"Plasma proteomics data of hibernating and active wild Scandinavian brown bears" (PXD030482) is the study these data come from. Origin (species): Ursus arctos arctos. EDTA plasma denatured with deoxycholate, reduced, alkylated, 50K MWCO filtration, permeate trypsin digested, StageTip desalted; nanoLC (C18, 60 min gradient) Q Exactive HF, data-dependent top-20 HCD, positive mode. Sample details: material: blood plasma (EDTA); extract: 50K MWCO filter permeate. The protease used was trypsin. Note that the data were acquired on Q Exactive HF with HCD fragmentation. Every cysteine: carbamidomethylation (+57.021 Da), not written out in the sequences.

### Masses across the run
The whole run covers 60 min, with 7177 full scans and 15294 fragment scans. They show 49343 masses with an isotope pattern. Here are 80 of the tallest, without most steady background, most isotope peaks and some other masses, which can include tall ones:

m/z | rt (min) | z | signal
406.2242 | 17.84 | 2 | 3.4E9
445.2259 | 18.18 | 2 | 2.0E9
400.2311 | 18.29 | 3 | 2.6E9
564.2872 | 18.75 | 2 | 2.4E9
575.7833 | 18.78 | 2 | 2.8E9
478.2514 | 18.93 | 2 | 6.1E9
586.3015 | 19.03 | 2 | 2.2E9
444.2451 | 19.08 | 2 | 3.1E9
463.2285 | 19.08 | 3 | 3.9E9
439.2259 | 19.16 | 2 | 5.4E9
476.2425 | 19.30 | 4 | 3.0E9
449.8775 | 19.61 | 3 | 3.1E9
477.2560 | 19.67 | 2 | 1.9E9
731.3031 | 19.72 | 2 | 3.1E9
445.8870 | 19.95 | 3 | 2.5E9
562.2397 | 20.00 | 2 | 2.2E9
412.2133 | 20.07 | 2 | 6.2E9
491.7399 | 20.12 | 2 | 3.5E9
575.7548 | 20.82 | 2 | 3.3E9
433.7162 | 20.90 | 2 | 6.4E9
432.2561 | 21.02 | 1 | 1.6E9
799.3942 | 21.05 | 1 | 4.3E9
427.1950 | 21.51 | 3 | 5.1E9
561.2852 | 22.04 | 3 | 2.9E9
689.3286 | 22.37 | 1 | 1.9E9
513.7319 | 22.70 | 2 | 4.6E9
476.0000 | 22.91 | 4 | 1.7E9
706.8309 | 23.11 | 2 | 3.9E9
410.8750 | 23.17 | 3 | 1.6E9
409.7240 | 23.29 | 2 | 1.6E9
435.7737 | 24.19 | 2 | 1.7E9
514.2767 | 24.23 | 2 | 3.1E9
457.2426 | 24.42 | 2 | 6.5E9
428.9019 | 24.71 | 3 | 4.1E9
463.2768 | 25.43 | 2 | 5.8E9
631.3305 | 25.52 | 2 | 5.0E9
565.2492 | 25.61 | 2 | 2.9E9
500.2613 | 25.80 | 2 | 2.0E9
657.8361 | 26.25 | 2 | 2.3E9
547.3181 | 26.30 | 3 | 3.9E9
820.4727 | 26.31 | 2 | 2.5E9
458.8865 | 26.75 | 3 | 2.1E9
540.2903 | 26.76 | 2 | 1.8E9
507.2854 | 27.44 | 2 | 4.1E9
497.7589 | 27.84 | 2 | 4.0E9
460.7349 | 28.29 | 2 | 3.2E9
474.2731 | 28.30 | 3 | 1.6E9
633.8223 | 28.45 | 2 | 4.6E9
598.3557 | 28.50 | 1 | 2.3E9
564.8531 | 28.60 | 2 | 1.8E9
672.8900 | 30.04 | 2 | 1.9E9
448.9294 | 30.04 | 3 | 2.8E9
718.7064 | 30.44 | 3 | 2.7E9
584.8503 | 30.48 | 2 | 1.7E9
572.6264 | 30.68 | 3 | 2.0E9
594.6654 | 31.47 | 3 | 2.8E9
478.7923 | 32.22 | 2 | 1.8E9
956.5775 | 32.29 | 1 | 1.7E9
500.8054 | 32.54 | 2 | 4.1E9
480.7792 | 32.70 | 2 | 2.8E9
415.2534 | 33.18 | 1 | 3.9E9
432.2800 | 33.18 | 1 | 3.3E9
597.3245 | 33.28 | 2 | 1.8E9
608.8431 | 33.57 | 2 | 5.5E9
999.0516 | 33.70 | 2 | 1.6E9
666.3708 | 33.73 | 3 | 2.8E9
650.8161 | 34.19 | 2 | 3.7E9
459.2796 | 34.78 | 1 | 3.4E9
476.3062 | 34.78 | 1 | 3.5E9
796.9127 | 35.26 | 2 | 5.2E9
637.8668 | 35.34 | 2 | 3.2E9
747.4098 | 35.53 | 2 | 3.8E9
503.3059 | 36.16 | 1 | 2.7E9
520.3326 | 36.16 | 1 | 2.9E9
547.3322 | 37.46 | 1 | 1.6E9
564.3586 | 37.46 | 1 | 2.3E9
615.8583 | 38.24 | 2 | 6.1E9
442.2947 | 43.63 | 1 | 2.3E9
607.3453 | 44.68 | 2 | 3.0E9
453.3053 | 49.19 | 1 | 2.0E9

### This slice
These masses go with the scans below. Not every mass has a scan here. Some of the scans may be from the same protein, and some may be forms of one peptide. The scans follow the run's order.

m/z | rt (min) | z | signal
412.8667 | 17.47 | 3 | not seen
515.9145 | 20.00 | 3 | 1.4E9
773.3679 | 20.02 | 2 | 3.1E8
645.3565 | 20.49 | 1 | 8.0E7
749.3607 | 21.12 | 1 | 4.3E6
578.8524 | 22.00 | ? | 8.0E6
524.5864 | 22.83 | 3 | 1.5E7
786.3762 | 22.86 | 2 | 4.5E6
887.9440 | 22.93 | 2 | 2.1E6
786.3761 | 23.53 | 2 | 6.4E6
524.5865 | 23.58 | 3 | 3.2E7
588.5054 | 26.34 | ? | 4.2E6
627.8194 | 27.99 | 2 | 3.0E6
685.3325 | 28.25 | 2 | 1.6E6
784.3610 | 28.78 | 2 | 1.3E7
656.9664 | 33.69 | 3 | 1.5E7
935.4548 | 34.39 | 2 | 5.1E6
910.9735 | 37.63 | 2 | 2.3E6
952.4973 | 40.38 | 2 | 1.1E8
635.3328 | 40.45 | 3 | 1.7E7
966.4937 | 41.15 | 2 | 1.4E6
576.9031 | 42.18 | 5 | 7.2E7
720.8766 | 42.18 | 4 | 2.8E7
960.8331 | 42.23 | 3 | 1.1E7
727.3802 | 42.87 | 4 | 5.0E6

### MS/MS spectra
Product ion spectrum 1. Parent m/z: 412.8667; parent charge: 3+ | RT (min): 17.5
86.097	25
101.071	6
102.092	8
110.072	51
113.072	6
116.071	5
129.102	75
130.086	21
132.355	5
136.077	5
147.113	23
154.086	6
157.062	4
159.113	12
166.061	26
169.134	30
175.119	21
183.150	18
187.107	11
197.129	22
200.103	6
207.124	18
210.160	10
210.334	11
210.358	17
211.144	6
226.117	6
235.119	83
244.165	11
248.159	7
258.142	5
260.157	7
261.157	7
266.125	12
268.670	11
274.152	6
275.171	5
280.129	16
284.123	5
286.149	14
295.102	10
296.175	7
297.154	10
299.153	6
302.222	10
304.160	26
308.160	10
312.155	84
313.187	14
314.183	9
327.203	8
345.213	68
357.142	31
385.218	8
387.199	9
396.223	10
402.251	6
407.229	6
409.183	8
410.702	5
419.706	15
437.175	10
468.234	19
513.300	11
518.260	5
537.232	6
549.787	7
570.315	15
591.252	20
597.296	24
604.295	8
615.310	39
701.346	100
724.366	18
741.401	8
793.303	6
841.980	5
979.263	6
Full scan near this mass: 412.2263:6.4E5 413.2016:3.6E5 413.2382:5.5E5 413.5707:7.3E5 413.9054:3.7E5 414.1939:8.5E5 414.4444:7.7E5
Interpreted peaks: y1 +K at 147.11 | y2 +T at 248.16 | y3 +P at 345.21 | y6 +GSD at 604.30 | y7 +P at 701.35 | y8^2 +H at 419.71 | y9^2 +P at 468.23 | b2 +VS at 187.11 | y1-18 at 129.10 | y1-17 at 130.09 | y2-17^2 at 116.07 | y3-18 at 327.20 | y8-18^2 at 410.70 | b3-18 at 284.12 | a2 at 159.11 | int PGSD at 357.14 | int SDPH at 437.18 | int PHPGSD at 591.25 | immonium H at 110.07
Rank 1: VSDPHPGSDPTK, probability 99%

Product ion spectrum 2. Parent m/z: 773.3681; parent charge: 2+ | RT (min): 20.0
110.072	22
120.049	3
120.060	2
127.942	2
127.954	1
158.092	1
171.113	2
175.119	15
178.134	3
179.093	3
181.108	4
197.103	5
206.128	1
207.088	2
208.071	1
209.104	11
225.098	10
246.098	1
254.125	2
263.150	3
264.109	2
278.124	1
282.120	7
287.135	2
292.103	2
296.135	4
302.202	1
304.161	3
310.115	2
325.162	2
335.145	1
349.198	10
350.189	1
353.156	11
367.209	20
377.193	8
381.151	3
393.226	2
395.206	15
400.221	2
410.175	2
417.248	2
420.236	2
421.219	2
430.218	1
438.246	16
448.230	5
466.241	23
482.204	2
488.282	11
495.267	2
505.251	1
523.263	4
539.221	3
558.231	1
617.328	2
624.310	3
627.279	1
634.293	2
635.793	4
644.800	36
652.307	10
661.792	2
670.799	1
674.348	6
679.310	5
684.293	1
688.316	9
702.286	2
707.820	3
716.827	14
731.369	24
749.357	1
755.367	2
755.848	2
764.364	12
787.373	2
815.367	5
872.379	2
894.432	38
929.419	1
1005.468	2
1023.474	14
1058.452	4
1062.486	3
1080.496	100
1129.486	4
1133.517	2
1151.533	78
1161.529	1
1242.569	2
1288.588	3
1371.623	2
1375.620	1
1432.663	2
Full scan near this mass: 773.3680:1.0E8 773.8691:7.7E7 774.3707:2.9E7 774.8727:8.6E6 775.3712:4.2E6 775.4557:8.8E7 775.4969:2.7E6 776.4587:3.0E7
Interpreted peaks: y1 +R at 175.12 | y2 +E at 304.16 | y3 +L at 417.25 | y4 +A at 488.28 | y5 +E at 617.33 | y6 +G at 674.35 | y7 +G at 731.37 | y8 +Y at 894.43 | y9 +E at 1023.47 | y10 +G at 1080.50 | y11 +A at 1151.53 | y12 +H at 1288.59 | y12^2 at 644.80 | y13 +S at 1375.62 | y13^2 at 688.32 | y14 +G at 1432.66 | y14^2 at 716.83 | b2 +IG at 171.11 | b4 +SH at 395.21 | b5 +A at 466.24 | b6 +G at 523.26 | b7 +E at 652.31 | b8 +Y at 815.37 | b9 +G at 872.38 | b10 +G at 929.42 | b11 +E at 1058.45 | b12 +A at 1129.49 | b13 +L at 1242.57 | b14 +E at 1371.62 | y1-17 at 158.09 | y2-17 at 287.14 | y3-17 at 400.22 | y9-18 at 1005.47 | y10-18 at 1062.49 | y11-18 at 1133.52 | y12-18^2 at 635.79 | y13-18^2 at 679.31 | y14-18^2 at 707.82 | b4-18 at 377.19 | b5-18 at 448.23 | b6-18 at 505.25 | b7-18 at 634.29 | a4 at 367.21 | a5 at 438.25 | a6 at 495.27 | a7 at 624.31 | a8 at 787.37 | p-18^2 at 764.36 | int HA-28 at 181.11 | int SH-28 at 197.10 | int SH-18 at 207.09 | int HA at 209.10 | int SH at 225.10 | int GSH-18 at 264.11 | int SHA-18 at 278.12 | int GSH at 282.12 | int SHA at 296.14 | int GSHA at 353.16 | immonium H at 110.07
Rank 1: IGSHAGEYGGEALER, probability 99%

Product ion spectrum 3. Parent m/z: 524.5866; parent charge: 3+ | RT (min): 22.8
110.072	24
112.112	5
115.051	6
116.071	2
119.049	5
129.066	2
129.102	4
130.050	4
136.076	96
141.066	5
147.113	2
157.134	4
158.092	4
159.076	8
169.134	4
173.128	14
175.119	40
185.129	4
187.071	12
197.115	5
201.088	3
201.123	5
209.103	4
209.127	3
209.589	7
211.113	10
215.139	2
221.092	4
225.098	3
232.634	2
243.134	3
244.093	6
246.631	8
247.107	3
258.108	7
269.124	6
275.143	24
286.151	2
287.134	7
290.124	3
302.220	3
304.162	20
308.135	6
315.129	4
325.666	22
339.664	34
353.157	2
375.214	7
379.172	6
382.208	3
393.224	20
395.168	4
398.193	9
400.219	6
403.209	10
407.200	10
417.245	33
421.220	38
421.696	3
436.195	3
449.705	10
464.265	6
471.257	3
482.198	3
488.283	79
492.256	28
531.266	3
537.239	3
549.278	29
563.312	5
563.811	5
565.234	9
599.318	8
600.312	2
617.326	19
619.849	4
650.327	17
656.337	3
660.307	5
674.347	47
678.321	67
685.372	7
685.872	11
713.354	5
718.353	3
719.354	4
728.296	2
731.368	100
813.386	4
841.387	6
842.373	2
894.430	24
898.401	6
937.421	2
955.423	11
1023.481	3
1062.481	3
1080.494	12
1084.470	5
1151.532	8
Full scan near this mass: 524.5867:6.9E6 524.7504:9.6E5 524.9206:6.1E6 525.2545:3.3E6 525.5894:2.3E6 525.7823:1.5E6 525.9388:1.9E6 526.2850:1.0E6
Compared with scan 2, this peptide measures about 26.02 Da heavier. Recurring here: scan 2's y4, y5, y6, y7, y8, y9, y10 and y11. Shifted by that mass: that scan's b4 to 421.22, b5 to 492.26, b6 to 549.28, b7 to 678.32, b8 to 841.39.
Interpreted peaks: y1 +R at 175.12 | y2 +E at 304.16 | y3 +L at 417.25 | y3^2 at 209.13 | y4 +A at 488.28 | y5 +E at 617.33 | y6 +G at 674.35 | y7 +G at 731.37 | y8 +Y at 894.43 | y9 +E at 1023.48 | y10 +G at 1080.49 | y11 +A at 1151.53 | b4 at 421.22 | b4^2 at 211.11 | b5 +A at 492.26 | b5^2 at 246.63 | b6 +G at 549.28 | b6^2 at 275.14 | b7 +E at 678.32 | b7^2 at 339.66 | b8 +Y at 841.39 | b9 +G at 898.40 | b9^2 at 449.71 | b10 +G at 955.42 | b11 +E at 1084.47 | y1-17 at 158.09 | y2-18 at 286.15 | y2-17 at 287.13 | y3-17 at 400.22 | y4-17 at 471.26 | y5-18 at 599.32 | y6-18 at 656.34 | y7-18 at 713.35 | y10-18 at 1062.48 | b4-18 at 403.21 | b6-18 at 531.27 | b7-18 at 660.31 | b10-18 at 937.42 | a1 at 112.11 | a2 at 169.13 | a4 at 393.22 | a5 at 464.27 | a7 at 650.33 | a8 at 813.39 | int GG at 115.05 | int AG at 129.07 | int AL-28 at 157.13 | int GE-28 at 159.08 | int AL at 185.13 | int GE at 187.07 | int EA at 201.09 | int HA at 209.10 | int LE-28 at 215.14 | int YG at 221.09 | int SH at 225.10 | int LE at 243.13 | int GGE at 244.09 | int AGE at 258.11 | int GGEA at 315.13 | int GSHA at 353.16 | int HAGE at 395.17 | immonium H at 110.07 | immonium Y at 136.08
Rank 1: [+26.0157]-IGSHAGEYGGEALER, probability 90%

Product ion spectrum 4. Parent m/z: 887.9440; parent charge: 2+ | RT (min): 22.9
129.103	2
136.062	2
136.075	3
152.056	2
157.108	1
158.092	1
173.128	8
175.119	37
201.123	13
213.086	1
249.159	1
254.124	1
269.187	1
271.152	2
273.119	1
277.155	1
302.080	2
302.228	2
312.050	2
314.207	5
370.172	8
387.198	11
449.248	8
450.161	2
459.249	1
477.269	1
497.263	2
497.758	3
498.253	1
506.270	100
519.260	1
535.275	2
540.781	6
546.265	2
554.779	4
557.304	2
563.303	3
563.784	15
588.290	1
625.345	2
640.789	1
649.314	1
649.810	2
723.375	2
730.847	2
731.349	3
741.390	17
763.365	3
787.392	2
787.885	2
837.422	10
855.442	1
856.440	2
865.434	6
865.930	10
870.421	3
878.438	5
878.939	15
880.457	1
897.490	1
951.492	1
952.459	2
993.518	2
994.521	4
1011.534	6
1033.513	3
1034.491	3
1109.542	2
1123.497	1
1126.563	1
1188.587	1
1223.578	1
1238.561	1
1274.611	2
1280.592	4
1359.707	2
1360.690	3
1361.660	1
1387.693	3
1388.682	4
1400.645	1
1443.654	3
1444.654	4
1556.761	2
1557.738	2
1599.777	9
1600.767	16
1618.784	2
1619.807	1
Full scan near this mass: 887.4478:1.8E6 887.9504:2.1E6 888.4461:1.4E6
Interpreted peaks: y1 +R at 175.12 | y3 +PD at 387.20 | y5 +GI at 557.30 | y7 +PS at 741.39 | y8 +R at 897.49 | y8^2 at 449.25 | y10 +ND at 1126.56 | y10^2 at 563.78 | y12^2 +GD at 649.81 | y13^2 +Y at 731.35 | y14^2 +I at 787.89 | y15^2 +V at 837.42 | b2 +TV at 201.12 | b3 +I at 314.21 | b4 +Y at 477.27 | b6 +GD at 649.31 | b7 +N at 763.37 | b9 +DR at 1034.49 | b13 at 1388.68 | b15 +PD at 1600.77 | y1-18 at 157.11 | y1-17 at 158.09 | y2-17 at 273.12 | y3-17 at 370.17 | y7-18 at 723.38 | y8-17 at 880.46 | y9-18 at 994.52 | y9-18^2 at 497.76 | y9-17^2 at 498.25 | y10-17 at 1109.54 | y10-18^2 at 554.78 | y11-18 at 1223.58 | y12-18 at 1280.59 | y13-18 at 1443.65 | y13-17 at 1444.65 | y14-18 at 1556.76 | y14-17 at 1557.74 | a2 at 173.13 | a13 at 1360.69 | p-18^2 at 878.94 | int PD at 213.09 | int IY-28 at 249.16 | int IY at 277.16 | int YGDN at 450.16 | immonium Y at 136.08
Rank 1: TVIYGDNDRPSGIPDR, probability 90%

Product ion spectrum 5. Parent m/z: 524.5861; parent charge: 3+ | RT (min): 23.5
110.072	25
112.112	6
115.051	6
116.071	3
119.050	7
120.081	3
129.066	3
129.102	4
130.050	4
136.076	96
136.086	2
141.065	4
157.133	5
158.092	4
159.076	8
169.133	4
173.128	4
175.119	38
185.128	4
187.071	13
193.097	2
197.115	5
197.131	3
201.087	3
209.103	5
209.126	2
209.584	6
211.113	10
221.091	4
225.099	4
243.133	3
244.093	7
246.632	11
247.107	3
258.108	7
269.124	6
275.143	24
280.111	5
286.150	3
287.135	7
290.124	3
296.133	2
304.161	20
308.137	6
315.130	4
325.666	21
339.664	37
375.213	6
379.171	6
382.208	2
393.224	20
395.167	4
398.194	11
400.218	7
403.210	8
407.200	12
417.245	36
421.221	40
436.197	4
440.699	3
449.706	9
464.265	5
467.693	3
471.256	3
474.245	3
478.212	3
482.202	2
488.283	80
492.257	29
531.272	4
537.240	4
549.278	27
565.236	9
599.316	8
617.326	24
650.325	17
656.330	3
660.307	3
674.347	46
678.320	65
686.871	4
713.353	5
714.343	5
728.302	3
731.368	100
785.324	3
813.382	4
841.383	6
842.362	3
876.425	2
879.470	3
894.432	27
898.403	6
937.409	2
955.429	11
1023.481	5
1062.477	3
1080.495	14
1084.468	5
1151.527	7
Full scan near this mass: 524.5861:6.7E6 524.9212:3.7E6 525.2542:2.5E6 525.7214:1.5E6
The same precursor as scan 3. Shared peaks include scan 3's y4, y5, y6, y7, y8, y9, y10 and y11.
Interpreted peaks: y1 +R at 175.12 | y2 +E at 304.16 | y3 +L at 417.25 | y3^2 at 209.13 | y4 +A at 488.28 | y5 +E at 617.33 | y6 +G at 674.35 | y7 +G at 731.37 | y8 +Y at 894.43 | y9 +E at 1023.48 | y10 +G at 1080.50 | y11 +A at 1151.53 | b2 +[+26.0157]-IG at 197.13 | b4 +SH at 421.22 | b4^2 at 211.11 | b5 +A at 492.26 | b5^2 at 246.63 | b6 +G at 549.28 | b6^2 at 275.14 | b7 +E at 678.32 | b7^2 at 339.66 | b8 +Y at 841.38 | b9 +G at 898.40 | b9^2 at 449.71 | b10 +G at 955.43 | b10^2 at 478.21 | b11 +E at 1084.47 | y1-17 at 158.09 | y2-18 at 286.15 | y2-17 at 287.14 | y3-17 at 400.22 | y4-17 at 471.26 | y5-18 at 599.32 | y6-18 at 656.33 | y7-18 at 713.35 | y7-17 at 714.34 | y8-18 at 876.43 | y10-18 at 1062.48 | b4-18 at 403.21 | b5-18 at 474.25 | b6-18 at 531.27 | b7-18 at 660.31 | b9-18^2 at 440.70 | b10-18 at 937.41 | a1 at 112.11 | a2 at 169.13 | a4 at 393.22 | a5 at 464.27 | a7 at 650.33 | int GG at 115.05 | int AG at 129.07 | int AL-28 at 157.13 | int GE-28 at 159.08 | int AL at 185.13 | int GE at 187.07 | int YG-28 at 193.10 | int EA at 201.09 | int HA at 209.10 | int YG at 221.09 | int SH at 225.10 | int LE at 243.13 | int GGE at 244.09 | int AGE at 258.11 | int SHA at 296.13 | int GGEA at 315.13 | int HAGE at 395.17 | immonium H at 110.07 | immonium Y at 136.08
Rank 1: [+26.0157]-IGSHAGEYGGEALER, probability 90%

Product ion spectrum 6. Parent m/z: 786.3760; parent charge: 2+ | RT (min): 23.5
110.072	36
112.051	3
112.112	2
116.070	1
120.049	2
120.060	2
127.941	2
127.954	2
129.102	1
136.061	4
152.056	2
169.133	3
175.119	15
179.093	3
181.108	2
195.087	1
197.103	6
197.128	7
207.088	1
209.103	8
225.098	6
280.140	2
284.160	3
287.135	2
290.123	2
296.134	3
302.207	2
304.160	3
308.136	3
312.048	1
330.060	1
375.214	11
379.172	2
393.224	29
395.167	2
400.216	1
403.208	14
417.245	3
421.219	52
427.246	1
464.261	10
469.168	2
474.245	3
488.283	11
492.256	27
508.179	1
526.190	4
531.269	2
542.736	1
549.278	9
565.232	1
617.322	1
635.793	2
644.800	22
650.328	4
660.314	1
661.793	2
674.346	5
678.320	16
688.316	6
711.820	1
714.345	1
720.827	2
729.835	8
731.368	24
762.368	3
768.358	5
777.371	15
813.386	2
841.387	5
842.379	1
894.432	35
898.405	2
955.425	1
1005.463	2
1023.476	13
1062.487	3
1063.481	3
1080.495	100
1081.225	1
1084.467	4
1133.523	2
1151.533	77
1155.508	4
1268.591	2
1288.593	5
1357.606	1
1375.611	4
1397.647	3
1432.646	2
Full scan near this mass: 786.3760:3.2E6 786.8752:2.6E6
Same neutral mass as scan 3, at another charge. Shared peaks include scan 3's y4, y5, y6, y7, y8, y9, y10 and y11.
Interpreted peaks: y1 +R at 175.12 | y2 +E at 304.16 | y3 +L at 417.25 | y4 +A at 488.28 | y5 +E at 617.32 | y6 +G at 674.35 | y7 +G at 731.37 | y8 +Y at 894.43 | y9 +E at 1023.48 | y10 +G at 1080.50 | y11 +A at 1151.53 | y12 +H at 1288.59 | y12^2 at 644.80 | y13 +S at 1375.61 | y13^2 at 688.32 | y14 +G at 1432.65 | b2 +[+26.0157]-IG at 197.13 | b3 +S at 284.16 | b4 +H at 421.22 | b5 +A at 492.26 | b6 +G at 549.28 | b7 +E at 678.32 | b8 +Y at 841.39 | b9 +G at 898.41 | b10 +G at 955.43 | b11 +E at 1084.47 | b11^2 at 542.74 | b12 +A at 1155.51 | b13 +L at 1268.59 | y2-17 at 287.14 | y3-17 at 400.22 | y7-17 at 714.35 | y9-18 at 1005.46 | y10-18 at 1062.49 | y11-18 at 1133.52 | y12-18^2 at 635.79 | y13-18 at 1357.61 | b4-18 at 403.21 | b5-18 at 474.25 | b6-18 at 531.27 | b7-18 at 660.31 | a1 at 112.11 | a2 at 169.13 | a4 at 393.22 | a5 at 464.26 | a7 at 650.33 | a8 at 813.39 | p-18^2 at 777.37 | int HA-28 at 181.11 | int SH-28 at 197.10 | int SH-18 at 207.09 | int HA at 209.10 | int SH at 225.10 | int SHA at 296.13 | int HAGE at 395.17 | immonium H at 110.07 | y10-18 13C at 1063.48
Rank 1: [+26.0157]-IGSHAGEYGGEALER, probability 75%

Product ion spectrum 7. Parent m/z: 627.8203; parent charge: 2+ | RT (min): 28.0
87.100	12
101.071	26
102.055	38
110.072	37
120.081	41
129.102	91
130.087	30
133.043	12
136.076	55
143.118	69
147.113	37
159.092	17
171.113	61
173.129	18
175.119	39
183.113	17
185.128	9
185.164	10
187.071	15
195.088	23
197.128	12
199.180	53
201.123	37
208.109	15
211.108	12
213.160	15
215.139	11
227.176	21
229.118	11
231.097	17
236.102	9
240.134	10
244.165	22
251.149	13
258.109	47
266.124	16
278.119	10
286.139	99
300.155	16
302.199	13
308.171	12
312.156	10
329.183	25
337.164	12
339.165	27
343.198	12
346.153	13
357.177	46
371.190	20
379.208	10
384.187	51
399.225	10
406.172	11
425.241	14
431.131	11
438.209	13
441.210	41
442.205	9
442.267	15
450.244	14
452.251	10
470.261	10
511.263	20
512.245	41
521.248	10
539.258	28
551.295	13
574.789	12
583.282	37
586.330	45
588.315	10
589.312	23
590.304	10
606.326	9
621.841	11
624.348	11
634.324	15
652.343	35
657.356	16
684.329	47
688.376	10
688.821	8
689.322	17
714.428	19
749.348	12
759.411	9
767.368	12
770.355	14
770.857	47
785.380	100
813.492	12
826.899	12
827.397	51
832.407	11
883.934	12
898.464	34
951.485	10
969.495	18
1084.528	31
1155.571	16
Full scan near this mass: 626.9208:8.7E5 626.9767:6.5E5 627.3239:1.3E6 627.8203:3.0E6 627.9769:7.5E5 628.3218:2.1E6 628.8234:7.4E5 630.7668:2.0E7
Interpreted peaks: y3 +HLD at 384.19 | y4 +G at 441.21 | y5 +A at 512.25 | y6 +A at 583.28 | y7 +T at 684.33 | y8 +T at 785.38 | y9 +L at 898.46 | y10 +A at 969.50 | y11 +D at 1084.53 | y12 +A at 1155.57 | b2 +VA at 171.11 | b3 +D at 286.14 | b4 +A at 357.18 | b5 +L at 470.26 | y2-18 at 229.12 | y8-18 at 767.37 | y10-18 at 951.49 | b4-18 at 339.17 | b5-18 at 452.25 | a2 at 143.12 | a4 at 329.18 | a5 at 442.27 | int ADA at 258.11 | int AGH at 266.12 | int DAL at 300.16 | int GHL at 308.17 | int AAGH at 337.16 | int ADAL at 371.19 | int AGHL at 379.21 | immonium H at 110.07
Rank 1: VADALTTAAGHLD, probability 99%

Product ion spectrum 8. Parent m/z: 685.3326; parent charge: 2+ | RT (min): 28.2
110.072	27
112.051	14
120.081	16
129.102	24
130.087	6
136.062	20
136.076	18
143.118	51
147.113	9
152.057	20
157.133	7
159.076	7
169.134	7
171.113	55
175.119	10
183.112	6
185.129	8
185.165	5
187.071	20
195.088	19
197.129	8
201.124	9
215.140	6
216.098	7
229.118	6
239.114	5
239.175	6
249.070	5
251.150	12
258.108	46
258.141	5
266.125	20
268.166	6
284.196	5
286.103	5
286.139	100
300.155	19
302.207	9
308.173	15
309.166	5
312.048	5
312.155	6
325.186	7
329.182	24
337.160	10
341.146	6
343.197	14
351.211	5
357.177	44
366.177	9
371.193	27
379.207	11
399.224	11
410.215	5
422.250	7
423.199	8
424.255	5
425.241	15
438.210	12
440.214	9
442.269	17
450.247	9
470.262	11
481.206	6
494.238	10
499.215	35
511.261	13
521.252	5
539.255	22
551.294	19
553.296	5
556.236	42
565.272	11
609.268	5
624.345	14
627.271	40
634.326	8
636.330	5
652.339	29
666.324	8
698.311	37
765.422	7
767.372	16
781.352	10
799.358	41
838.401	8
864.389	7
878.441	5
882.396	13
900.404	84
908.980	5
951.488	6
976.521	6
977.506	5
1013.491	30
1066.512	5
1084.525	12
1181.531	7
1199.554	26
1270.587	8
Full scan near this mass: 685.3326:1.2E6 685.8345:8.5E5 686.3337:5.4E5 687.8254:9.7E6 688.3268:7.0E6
Against scan 7, this peptide measures about 115.02 Da heavier. Recurring here: scan 7's b2, b3, b4 and b5. Moved by the same mass: scan 7's y3 to 499.22 (y4 here), y4 to 556.24 (y5 here), y5 to 627.27 (y6 here), y6 to 698.31 (y7 here), y7 to 799.36 (y8 here).
Interpreted peaks: y2 +DD at 249.07 | y4 +HL at 499.22 | y5 +G at 556.24 | y6 +A at 627.27 | y7 +A at 698.31 | y8 +T at 799.36 | y9 +T at 900.40 | y10 +L at 1013.49 | y11 +A at 1084.53 | y12 +D at 1199.55 | y13 +A at 1270.59 | b2 +VA at 171.11 | b3 +D at 286.14 | b4 +A at 357.18 | b5 +L at 470.26 | y4-18 at 481.21 | y6-18 at 609.27 | y8-18 at 781.35 | y9-18 at 882.40 | y11-18 at 1066.51 | b6-18 at 553.30 | a2 at 143.12 | a4 at 329.18 | a5 at 442.27 | int AL-28 at 157.13 | int AD-28 at 159.08 | int AL at 185.13 | int AD at 187.07 | int GH at 195.09 | int LT-18 at 197.13 | int LD-28 at 201.12 | int LT at 215.14 | int LD at 229.12 | int HL at 251.15 | int ADA at 258.11 | int AGH at 266.13 | int DAL at 300.16 | int GHL at 308.17 | int AAGH at 337.16 | int HLD at 366.18 | int ADAL at 371.19 | int AGHL at 379.21 | int GHLD at 423.20 | immonium H at 110.07
Rank 1: VADALTTAAGHLDD, probability 99%

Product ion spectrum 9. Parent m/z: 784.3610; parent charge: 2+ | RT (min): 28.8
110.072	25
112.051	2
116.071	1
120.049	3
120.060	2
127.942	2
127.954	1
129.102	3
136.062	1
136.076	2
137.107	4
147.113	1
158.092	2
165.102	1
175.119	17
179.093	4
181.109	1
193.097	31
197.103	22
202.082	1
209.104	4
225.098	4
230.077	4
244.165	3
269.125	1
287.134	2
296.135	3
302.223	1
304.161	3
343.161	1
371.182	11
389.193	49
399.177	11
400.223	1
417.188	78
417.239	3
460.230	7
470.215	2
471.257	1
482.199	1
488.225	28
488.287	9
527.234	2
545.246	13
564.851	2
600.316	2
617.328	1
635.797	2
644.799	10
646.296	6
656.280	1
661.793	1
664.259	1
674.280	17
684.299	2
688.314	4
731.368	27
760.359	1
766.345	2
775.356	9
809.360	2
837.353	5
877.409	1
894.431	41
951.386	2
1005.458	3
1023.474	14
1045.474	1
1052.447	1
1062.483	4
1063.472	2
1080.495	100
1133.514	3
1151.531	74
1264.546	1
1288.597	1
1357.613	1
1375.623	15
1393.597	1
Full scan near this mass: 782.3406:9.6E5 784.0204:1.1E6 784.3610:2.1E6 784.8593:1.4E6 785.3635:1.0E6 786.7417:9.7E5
Interpreted peaks: nothing assigned
Rank 1: no reliable match

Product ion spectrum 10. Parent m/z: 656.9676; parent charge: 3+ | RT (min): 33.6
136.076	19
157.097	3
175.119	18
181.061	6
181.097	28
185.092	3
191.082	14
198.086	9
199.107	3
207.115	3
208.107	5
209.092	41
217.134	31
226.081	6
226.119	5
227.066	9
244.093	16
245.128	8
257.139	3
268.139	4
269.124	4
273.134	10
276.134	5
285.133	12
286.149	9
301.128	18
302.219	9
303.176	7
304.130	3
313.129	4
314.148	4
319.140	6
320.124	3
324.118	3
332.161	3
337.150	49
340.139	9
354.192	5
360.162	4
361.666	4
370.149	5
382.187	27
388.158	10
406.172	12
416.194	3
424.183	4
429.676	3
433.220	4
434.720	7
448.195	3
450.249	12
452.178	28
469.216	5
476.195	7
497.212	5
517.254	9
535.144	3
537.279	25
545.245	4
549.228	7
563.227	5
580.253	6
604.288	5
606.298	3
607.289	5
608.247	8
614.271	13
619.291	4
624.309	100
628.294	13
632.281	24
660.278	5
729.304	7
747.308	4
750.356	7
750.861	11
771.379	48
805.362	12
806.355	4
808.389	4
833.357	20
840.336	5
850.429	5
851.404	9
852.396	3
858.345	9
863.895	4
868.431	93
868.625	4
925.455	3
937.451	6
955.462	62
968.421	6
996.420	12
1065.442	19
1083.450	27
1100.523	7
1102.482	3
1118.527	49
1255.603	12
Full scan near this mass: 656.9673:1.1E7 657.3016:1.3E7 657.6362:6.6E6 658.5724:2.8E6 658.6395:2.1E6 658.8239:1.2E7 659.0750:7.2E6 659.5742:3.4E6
Interpreted peaks: y1 +R at 175.12 | y2 +Q at 303.18 | y3 +F at 450.25 | y4 +S at 537.28 | y5 +S at 624.31 | y6 +F at 771.38 | y7 +P at 868.43 | y7^2 at 434.72 | y8 +S at 955.46 | y9 +Y at 1118.53 | y10^2 +H at 628.29 | y12^2 +PF at 750.36 | y2-17 at 286.15 | y3-17 at 433.22 | y5-18 at 606.30 | y5-17 at 607.29 | y7-18 at 850.43 | y7-17 at 851.40 | y8-18 at 937.45 | y9-18 at 1100.52 | y10-18^2 at 619.29 | b2-18 at 209.09 | b3-18 at 337.15 | b4-18 at 452.18 | b5-18 at 549.23 | b7-18 at 833.36 | b8-18 at 996.42 | b9-18 at 1083.45 | a2 at 199.11 | int SP-28 at 157.10 | int SP at 185.09 | int PF-28 at 217.13 | int PQ at 226.12 | int QD at 244.09 | int PF at 245.13 | int FH-28 at 257.14 | int HY-28 at 273.13 | int FQ at 276.13 | int FH at 285.13 | int HY at 301.13 | int SPF-18 at 314.15 | int SPF at 332.16 | int HYS-18 at 370.15 | int PFH at 382.19 | int HYS at 388.16 | int FHY at 448.20 | int DPFH at 497.21 | int PFHYS at 632.28 | immonium Y at 136.08 | y12^2 13C at 750.86
Rank 1: EPQDPFHYSPFSSFQR, probability 99%

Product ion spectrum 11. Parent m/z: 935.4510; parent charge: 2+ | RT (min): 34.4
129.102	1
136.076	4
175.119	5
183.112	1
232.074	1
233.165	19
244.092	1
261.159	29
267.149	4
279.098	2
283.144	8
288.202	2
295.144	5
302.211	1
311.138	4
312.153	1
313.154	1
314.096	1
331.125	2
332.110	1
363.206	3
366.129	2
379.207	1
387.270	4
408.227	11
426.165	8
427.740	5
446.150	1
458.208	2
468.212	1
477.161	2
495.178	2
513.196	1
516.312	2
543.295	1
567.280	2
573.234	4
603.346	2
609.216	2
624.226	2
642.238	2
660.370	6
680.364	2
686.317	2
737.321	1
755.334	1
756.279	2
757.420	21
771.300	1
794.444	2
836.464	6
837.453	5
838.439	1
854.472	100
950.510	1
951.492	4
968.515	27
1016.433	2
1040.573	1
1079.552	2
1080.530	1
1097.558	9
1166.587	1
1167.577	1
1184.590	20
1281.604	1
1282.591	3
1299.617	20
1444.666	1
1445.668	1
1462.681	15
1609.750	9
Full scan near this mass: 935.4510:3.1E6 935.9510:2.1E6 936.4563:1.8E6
Interpreted peaks: y1 +R at 175.12 | y2 +I at 288.20 | y3 +V at 387.27 | y4 +E at 516.31 | y5 +S at 603.35 | y6 +G at 660.37 | y7 +P at 757.42 | y8 +P at 854.47 | y8^2 at 427.74 | y9 +N at 968.52 | y10 +E at 1097.56 | y11 +S at 1184.59 | y12 +D at 1299.62 | y13 +Y at 1462.68 | y14 +F at 1609.75 | b2 +IF at 261.16 | b3 +F at 408.23 | b5 +YD at 686.32 | b8 +SEN at 1016.43 | y8-18 at 836.46 | y8-17 at 837.45 | y9-18 at 950.51 | y9-17 at 951.49 | y10-18 at 1079.55 | y10-17 at 1080.53 | y11-18 at 1166.59 | y12-18 at 1281.60 | y12-17 at 1282.59 | y13-18 at 1444.67 | b6-18 at 755.33 | a2 at 233.17 | int EN at 244.09 | int FF-28 at 267.15 | int YD at 279.10 | int FY-28 at 283.14 | int FF at 295.14 | int FY at 311.14 | int DSE-18 at 314.10 | int SEN at 331.13 | int DSE at 332.11 | int YDS at 366.13 | int FYD at 426.17 | int DSEN at 446.15 | int FFY at 458.21 | int PPGSE at 468.21 | int FYDS at 513.20 | int PPGSEV at 567.28 | int FFYD at 573.23 | immonium Y at 136.08 | y13-18 13C at 1445.67
Rank 1: IFFYDSENPPGSEVIR, probability 99%

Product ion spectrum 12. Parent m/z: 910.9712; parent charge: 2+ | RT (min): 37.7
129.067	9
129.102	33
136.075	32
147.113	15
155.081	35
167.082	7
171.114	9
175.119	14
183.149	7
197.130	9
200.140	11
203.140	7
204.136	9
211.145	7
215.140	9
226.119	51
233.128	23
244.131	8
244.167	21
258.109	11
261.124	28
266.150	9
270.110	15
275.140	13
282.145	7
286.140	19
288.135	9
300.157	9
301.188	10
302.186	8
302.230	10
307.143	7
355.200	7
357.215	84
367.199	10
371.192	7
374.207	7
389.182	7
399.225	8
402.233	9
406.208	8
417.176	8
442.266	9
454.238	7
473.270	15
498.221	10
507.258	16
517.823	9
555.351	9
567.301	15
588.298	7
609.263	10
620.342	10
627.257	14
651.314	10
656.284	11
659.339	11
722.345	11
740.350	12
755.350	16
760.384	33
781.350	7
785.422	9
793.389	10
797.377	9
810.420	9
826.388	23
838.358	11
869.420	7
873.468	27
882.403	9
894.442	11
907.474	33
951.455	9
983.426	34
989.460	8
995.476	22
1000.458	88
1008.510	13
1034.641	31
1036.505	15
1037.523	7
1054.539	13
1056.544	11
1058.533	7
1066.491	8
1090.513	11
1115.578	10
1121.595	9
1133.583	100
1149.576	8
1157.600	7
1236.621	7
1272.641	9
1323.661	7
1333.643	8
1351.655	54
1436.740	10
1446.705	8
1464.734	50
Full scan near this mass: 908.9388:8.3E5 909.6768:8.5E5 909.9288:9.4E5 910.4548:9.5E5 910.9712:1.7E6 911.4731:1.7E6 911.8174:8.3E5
Against scan 8, this peptide measures about 451.28 Da heavier. Recurring here: scan 8's b2 and b3. Moved by the same mass: scan 8's y7 to 1149.58 (y12 here).
Interpreted peaks: y2 +AL at 203.14 | y4 +PG at 357.22 | y12 at 1149.58 | b2 +VA at 171.11 | b3 +D at 286.14 | b11 at 1008.51 | b12 +L at 1121.60 | b13 +D at 1236.62 | b14 +D at 1351.66 | b15 +L at 1464.73 | b14-18 at 1333.64 | b15-18 at 1446.71 | a14 at 1323.66 | a15 at 1436.74
Rank 1: VADALTTAAGHLDDLPGAL, probability 98%

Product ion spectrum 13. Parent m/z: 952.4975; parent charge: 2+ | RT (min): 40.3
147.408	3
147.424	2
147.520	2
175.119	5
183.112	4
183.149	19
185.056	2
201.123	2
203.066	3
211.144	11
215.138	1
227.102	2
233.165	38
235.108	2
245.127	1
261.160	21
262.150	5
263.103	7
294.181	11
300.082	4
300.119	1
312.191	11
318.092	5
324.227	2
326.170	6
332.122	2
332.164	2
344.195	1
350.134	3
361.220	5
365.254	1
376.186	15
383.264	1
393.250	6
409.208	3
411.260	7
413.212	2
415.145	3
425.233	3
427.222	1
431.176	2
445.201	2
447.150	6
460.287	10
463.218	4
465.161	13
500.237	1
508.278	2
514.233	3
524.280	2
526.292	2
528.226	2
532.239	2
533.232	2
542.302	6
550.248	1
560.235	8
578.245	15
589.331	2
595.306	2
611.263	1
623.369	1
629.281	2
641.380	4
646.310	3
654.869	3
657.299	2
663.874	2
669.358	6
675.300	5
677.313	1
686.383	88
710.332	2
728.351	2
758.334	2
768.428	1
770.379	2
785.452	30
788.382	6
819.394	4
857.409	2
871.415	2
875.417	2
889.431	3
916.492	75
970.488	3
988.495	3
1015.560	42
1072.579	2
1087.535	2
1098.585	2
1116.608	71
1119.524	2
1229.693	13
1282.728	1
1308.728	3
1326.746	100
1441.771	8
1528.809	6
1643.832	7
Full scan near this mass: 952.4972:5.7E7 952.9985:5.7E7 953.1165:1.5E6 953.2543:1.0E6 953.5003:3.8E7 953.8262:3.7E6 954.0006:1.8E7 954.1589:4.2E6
Interpreted peaks: y1 +R at 175.12 | y2 +S at 262.15 | y3 +V at 361.22 | y4 +V at 460.29 | y5 +E at 589.33 | y6 +P at 686.38 | y7 +V at 785.45 | y8 +M at 916.49 | y9 +V at 1015.56 | y9^2 at 508.28 | y10 +T at 1116.61 | y11 +I at 1229.69 | y12 +P at 1326.75 | y12^2 at 663.87 | y13 +D at 1441.77 | y14 +S at 1528.81 | y15 +D at 1643.83 | b2 +LF at 261.16 | b3 +D at 376.19 | b4 +S at 463.22 | b5 +D at 578.25 | b6 +P at 675.30 | b7 +I at 788.38 | b8 +T at 889.43 | b9 +V at 988.50 | y2-17 at 245.13 | y3-17 at 344.20 | y6-17 at 669.36 | y7-17 at 768.43 | y12-18 at 1308.73 | y12-18^2 at 654.87 | b5-18 at 560.24 | b7-18 at 770.38 | b8-18 at 871.42 | b9-18 at 970.49 | a2 at 233.17 | a5 at 550.25 | int TV-18 at 183.11 | int PI-28 at 183.15 | int DS-18 at 185.06 | int TV at 201.12 | int DS at 203.07 | int PI at 211.14 | int IT at 215.14 | int PE at 227.10 | int FD-28 at 235.11 | int FD at 263.10 | int PIT-18 at 294.18 | int DSD-18 at 300.08 | int SDP at 300.12 | int PIT at 312.19 | int DSD at 318.09 | int DPI at 326.17 | int FDS-18 at 332.12 | int TVM at 332.16 | int FDS at 350.13 | int PITV at 411.26 | int DSDP at 415.15 | int FDSD at 465.16 | int PITVM at 542.30
Rank 1: LFDSDPITVMVPEVVSR, probability 99%

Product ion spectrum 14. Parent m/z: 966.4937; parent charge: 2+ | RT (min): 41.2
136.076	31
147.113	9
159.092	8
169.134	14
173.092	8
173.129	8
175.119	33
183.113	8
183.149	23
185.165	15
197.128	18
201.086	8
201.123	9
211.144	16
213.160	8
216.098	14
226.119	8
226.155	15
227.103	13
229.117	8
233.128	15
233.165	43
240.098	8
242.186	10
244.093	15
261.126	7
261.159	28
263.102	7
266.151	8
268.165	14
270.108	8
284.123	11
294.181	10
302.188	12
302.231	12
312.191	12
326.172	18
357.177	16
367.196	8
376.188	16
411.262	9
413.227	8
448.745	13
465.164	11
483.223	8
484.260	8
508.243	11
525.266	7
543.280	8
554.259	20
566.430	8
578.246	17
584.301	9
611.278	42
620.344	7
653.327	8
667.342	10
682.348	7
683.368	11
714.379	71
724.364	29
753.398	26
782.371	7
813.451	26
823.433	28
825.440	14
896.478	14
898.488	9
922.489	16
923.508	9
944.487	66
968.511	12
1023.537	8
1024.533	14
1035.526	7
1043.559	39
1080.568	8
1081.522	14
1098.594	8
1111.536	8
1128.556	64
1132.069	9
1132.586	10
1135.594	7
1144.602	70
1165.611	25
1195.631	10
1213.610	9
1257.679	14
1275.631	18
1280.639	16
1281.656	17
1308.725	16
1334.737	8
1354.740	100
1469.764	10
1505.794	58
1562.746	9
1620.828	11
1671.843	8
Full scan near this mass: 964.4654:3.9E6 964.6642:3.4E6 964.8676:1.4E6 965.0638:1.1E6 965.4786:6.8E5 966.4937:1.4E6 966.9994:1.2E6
Against scan 13, this peptide measures about 27.99 Da heavier. Recurring here: scan 13's b2, b3, b5 and y1. Shifted by that mass: that scan's y6 to 714.38, y7 to 813.45, y8 to 944.49, y9 to 1043.56, y10 to 1144.60.
Interpreted peaks: y1 +R at 175.12 | y6 at 714.38 | y7 +V at 813.45 | y8 +M at 944.49 | y9 +V at 1043.56 | y10 +T at 1144.60 | y11 +I at 1257.68 | y12 +P at 1354.74 | y13 +D at 1469.76 | y15 +DS at 1671.84 | b2 +LF at 261.16 | b3 +D at 376.19 | b5 +SD at 578.25 | y11-18^2 at 620.34 | a2 at 233.17 | int PIT-18 at 294.18 | int PIT at 312.19 | int DPI at 326.17 | int PITV at 411.26 | int FDSD at 465.16
Rank 1: LFDSDPITVMVPEVVS[+27.9949]R, probability 85%

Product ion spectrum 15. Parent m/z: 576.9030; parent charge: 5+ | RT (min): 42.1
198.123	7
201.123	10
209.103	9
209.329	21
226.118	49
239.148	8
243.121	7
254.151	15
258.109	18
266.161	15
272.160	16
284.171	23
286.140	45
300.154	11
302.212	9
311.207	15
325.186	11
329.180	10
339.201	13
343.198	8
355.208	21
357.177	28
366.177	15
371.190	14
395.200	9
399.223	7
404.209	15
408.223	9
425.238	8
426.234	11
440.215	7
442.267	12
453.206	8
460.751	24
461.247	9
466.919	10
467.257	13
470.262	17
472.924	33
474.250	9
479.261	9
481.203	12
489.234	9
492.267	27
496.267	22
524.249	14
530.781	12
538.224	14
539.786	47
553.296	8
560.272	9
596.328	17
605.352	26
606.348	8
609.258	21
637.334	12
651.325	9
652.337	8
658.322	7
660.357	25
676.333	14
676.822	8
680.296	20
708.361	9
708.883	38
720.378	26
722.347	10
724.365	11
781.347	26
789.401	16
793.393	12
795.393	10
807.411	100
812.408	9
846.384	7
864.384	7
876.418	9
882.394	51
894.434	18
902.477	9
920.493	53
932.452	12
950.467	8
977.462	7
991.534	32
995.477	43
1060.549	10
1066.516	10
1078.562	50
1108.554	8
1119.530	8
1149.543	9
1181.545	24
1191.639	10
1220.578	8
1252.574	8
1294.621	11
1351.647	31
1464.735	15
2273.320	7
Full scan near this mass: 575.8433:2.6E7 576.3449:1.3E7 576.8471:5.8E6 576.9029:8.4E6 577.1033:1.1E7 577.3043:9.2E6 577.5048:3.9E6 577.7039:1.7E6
Against scan 12, this peptide measures about 1059.55 Da heavier. Recurring here: scan 12's b3, b14 and b15.
Interpreted peaks: y2 +HK at 284.17 | y3 +A at 355.21 | y4 +H at 492.27 | y5 +L at 605.35 | y6 +D at 720.38 | y7 +S at 807.41 | y7^2 at 404.21 | y8 +L at 920.49 | y8^2 at 460.75 | y9 +A at 991.53 | y9^2 at 496.27 | y10 +S at 1078.56 | y10^2 at 539.79 | y11 +L at 1191.64 | y11^2 at 596.33 | y13^2 +GA at 660.36 | y14^2 +P at 708.88 | y14^3 at 472.92 | b3 +VAD at 286.14 | b4 +A at 357.18 | b5 +L at 470.26 | b14 at 1351.65 | b14^2 at 676.33 | b15 +L at 1464.74 | y2-18 at 266.16 | y7-18 at 789.40 | y7-18^2 at 395.20 | y8-18 at 902.48 | y10-18 at 1060.55 | y10-18^2 at 530.78 | b6-18 at 553.30 | a4 at 329.18 | a5 at 442.27 | int LS at 201.12 | int HA at 209.10 | int PGA at 226.12 | int ALS-18 at 254.15 | int ADA at 258.11 | int ALS at 272.16 | int DAL at 300.15 | int LPGA at 339.20 | int ALSA at 343.20 | int HLD at 366.18 | int ADAL at 371.19 | int PGALS at 426.23 | int SDLH at 453.21 | int HLDD at 481.20
Rank 1: VADALTTAAGHLDDLPGALSALSDLHAHK, probability 99%

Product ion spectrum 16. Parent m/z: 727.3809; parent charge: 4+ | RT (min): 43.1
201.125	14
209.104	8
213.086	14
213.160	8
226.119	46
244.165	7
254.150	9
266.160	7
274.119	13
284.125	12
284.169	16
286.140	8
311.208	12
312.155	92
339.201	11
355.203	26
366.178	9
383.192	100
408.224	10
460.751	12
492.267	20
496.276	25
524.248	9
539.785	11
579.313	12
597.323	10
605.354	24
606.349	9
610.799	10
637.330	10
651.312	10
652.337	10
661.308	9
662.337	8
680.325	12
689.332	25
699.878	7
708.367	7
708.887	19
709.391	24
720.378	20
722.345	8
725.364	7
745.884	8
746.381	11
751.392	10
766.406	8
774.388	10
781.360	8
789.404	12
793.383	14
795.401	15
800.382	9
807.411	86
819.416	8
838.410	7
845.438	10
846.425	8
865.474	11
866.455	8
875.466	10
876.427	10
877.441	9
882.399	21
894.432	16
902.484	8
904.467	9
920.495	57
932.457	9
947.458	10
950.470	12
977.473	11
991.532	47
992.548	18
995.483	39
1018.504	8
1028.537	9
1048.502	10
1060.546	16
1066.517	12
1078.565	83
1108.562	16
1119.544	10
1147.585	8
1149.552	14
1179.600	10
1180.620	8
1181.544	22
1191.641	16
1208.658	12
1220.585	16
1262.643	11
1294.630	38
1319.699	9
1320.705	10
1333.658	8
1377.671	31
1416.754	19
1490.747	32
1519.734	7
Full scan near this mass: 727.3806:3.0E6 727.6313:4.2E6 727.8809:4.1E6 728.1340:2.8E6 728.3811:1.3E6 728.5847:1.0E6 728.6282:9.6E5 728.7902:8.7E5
Against scan 15, the neutral mass is about 26.02 Da heavier. Shared peaks include that scan's y7, y8, y8^2, y9, y10, y10^2, y11 and y14^2. Shifted by that mass, divided by the ion's charge: scan 15's b3 to 312.16, b4 to 383.19, b5 to 496.28, b14 to 1377.67, b14^2 to 689.33.
Interpreted peaks: y2 +HK at 284.17 | y4 +HA at 492.27 | y5 +L at 605.35 | y6 +D at 720.38 | y7 +S at 807.41 | y8 +L at 920.50 | y8^2 at 460.75 | y9 +A at 991.53 | y10 +S at 1078.57 | y10^2 at 539.79 | y11 +L at 1191.64 | y13 +GA at 1319.70 | y14 +P at 1416.75 | y14^2 at 708.89 | b3 +[+26.0157]-VAD at 312.16 | b4 +A at 383.19 | b5 +L at 496.28 | b6 +T at 597.32 | b13 at 1262.64 | b14 +D at 1377.67 | b14^2 at 689.33 | b15 +L at 1490.75 | b15^2 at 745.88 | y2-18 at 266.16 | y7-18 at 789.40 | y8-18 at 902.48 | y10-18 at 1060.55 | y14-18^2 at 699.88 | b6-18 at 579.31 | b8-18 at 751.39 | b14-18^2 at 680.33 | int LS at 201.13 | int HA at 209.10 | int PGA at 226.12 | int LPGA at 339.20 | int HLD at 366.18 | y14^2 13C at 709.39 | b15^2 13C at 746.38 | y13 13C at 1320.71
Rank 1: [+26.0157]-VADALTTAAGHLDDLPGALSALSDLHAHK, probability 85%

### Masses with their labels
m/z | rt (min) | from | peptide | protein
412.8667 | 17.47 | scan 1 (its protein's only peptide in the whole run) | VSDPHPGSDPTK | ITIH1 (rests on one peptide)
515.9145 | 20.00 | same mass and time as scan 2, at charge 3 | IGSHAGEYGGEALER | HBA (or a close relative)
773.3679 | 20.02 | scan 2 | IGSHAGEYGGEALER | HBA (or a close relative)
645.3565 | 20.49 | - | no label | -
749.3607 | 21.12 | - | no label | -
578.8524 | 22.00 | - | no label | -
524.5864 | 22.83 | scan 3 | [+26.0157]-IGSHAGEYGGEALER | HBA (or a close relative)
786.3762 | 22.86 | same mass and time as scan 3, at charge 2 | [+26.0157]-IGSHAGEYGGEALER | HBA (or a close relative)
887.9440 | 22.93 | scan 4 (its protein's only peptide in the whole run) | TVIYGDNDRPSGIPDR | Ig-like domain-containing protein (A0A452TR62) (rests on one peptide)
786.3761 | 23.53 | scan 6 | [+26.0157]-IGSHAGEYGGEALER (uncertain) | HBA (or a close relative), if the peptide is right
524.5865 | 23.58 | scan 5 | [+26.0157]-IGSHAGEYGGEALER | HBA (or a close relative)
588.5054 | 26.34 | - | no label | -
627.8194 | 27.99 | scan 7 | VADALTTAAGHLD | HBA (or a close relative)
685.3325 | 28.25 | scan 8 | VADALTTAAGHLDD | HBA (or a close relative)
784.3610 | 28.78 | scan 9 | no label | -
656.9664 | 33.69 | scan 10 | EPQDPFHYSPFSSFQR | CLU
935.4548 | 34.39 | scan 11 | IFFYDSENPPGSEVIR | PON1
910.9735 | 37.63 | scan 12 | VADALTTAAGHLDDLPGAL | HBA (or a close relative)
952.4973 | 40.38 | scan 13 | LFDSDPITVMVPEVVSR | CLU
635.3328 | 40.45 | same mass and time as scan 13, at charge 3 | LFDSDPITVMVPEVVSR | CLU
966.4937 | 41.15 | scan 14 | LFDSDPITVMVPEVVS[+27.9949]R | CLU
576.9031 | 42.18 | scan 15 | VADALTTAAGHLDDLPGALSALSDLHAHK | HBA (or a close relative)
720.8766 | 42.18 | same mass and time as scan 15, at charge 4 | VADALTTAAGHLDDLPGALSALSDLHAHK | HBA (or a close relative)
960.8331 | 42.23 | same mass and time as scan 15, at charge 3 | VADALTTAAGHLDDLPGALSALSDLHAHK | HBA (or a close relative)
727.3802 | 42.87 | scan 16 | [+26.0157]-VADALTTAAGHLDDLPGALSALSDLHAHK | HBA (or a close relative)

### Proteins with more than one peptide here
- Scans 2, 3, 5, 7, 8, 12, 15 and 16: 5 peptides of Hemoglobin subunit alpha (HBA, P68235, Ursus maritimus). These scans cover residues 18-32 and 63-91 of its 142 residues. Scan 6 may belong here too.
- Scans 10, 13 and 14: 2 peptides of Clusterin (CLU, A0A8M1FGB0, Ursus maritimus). These scans cover residues 228-243 and 435-451 of its 475 residues.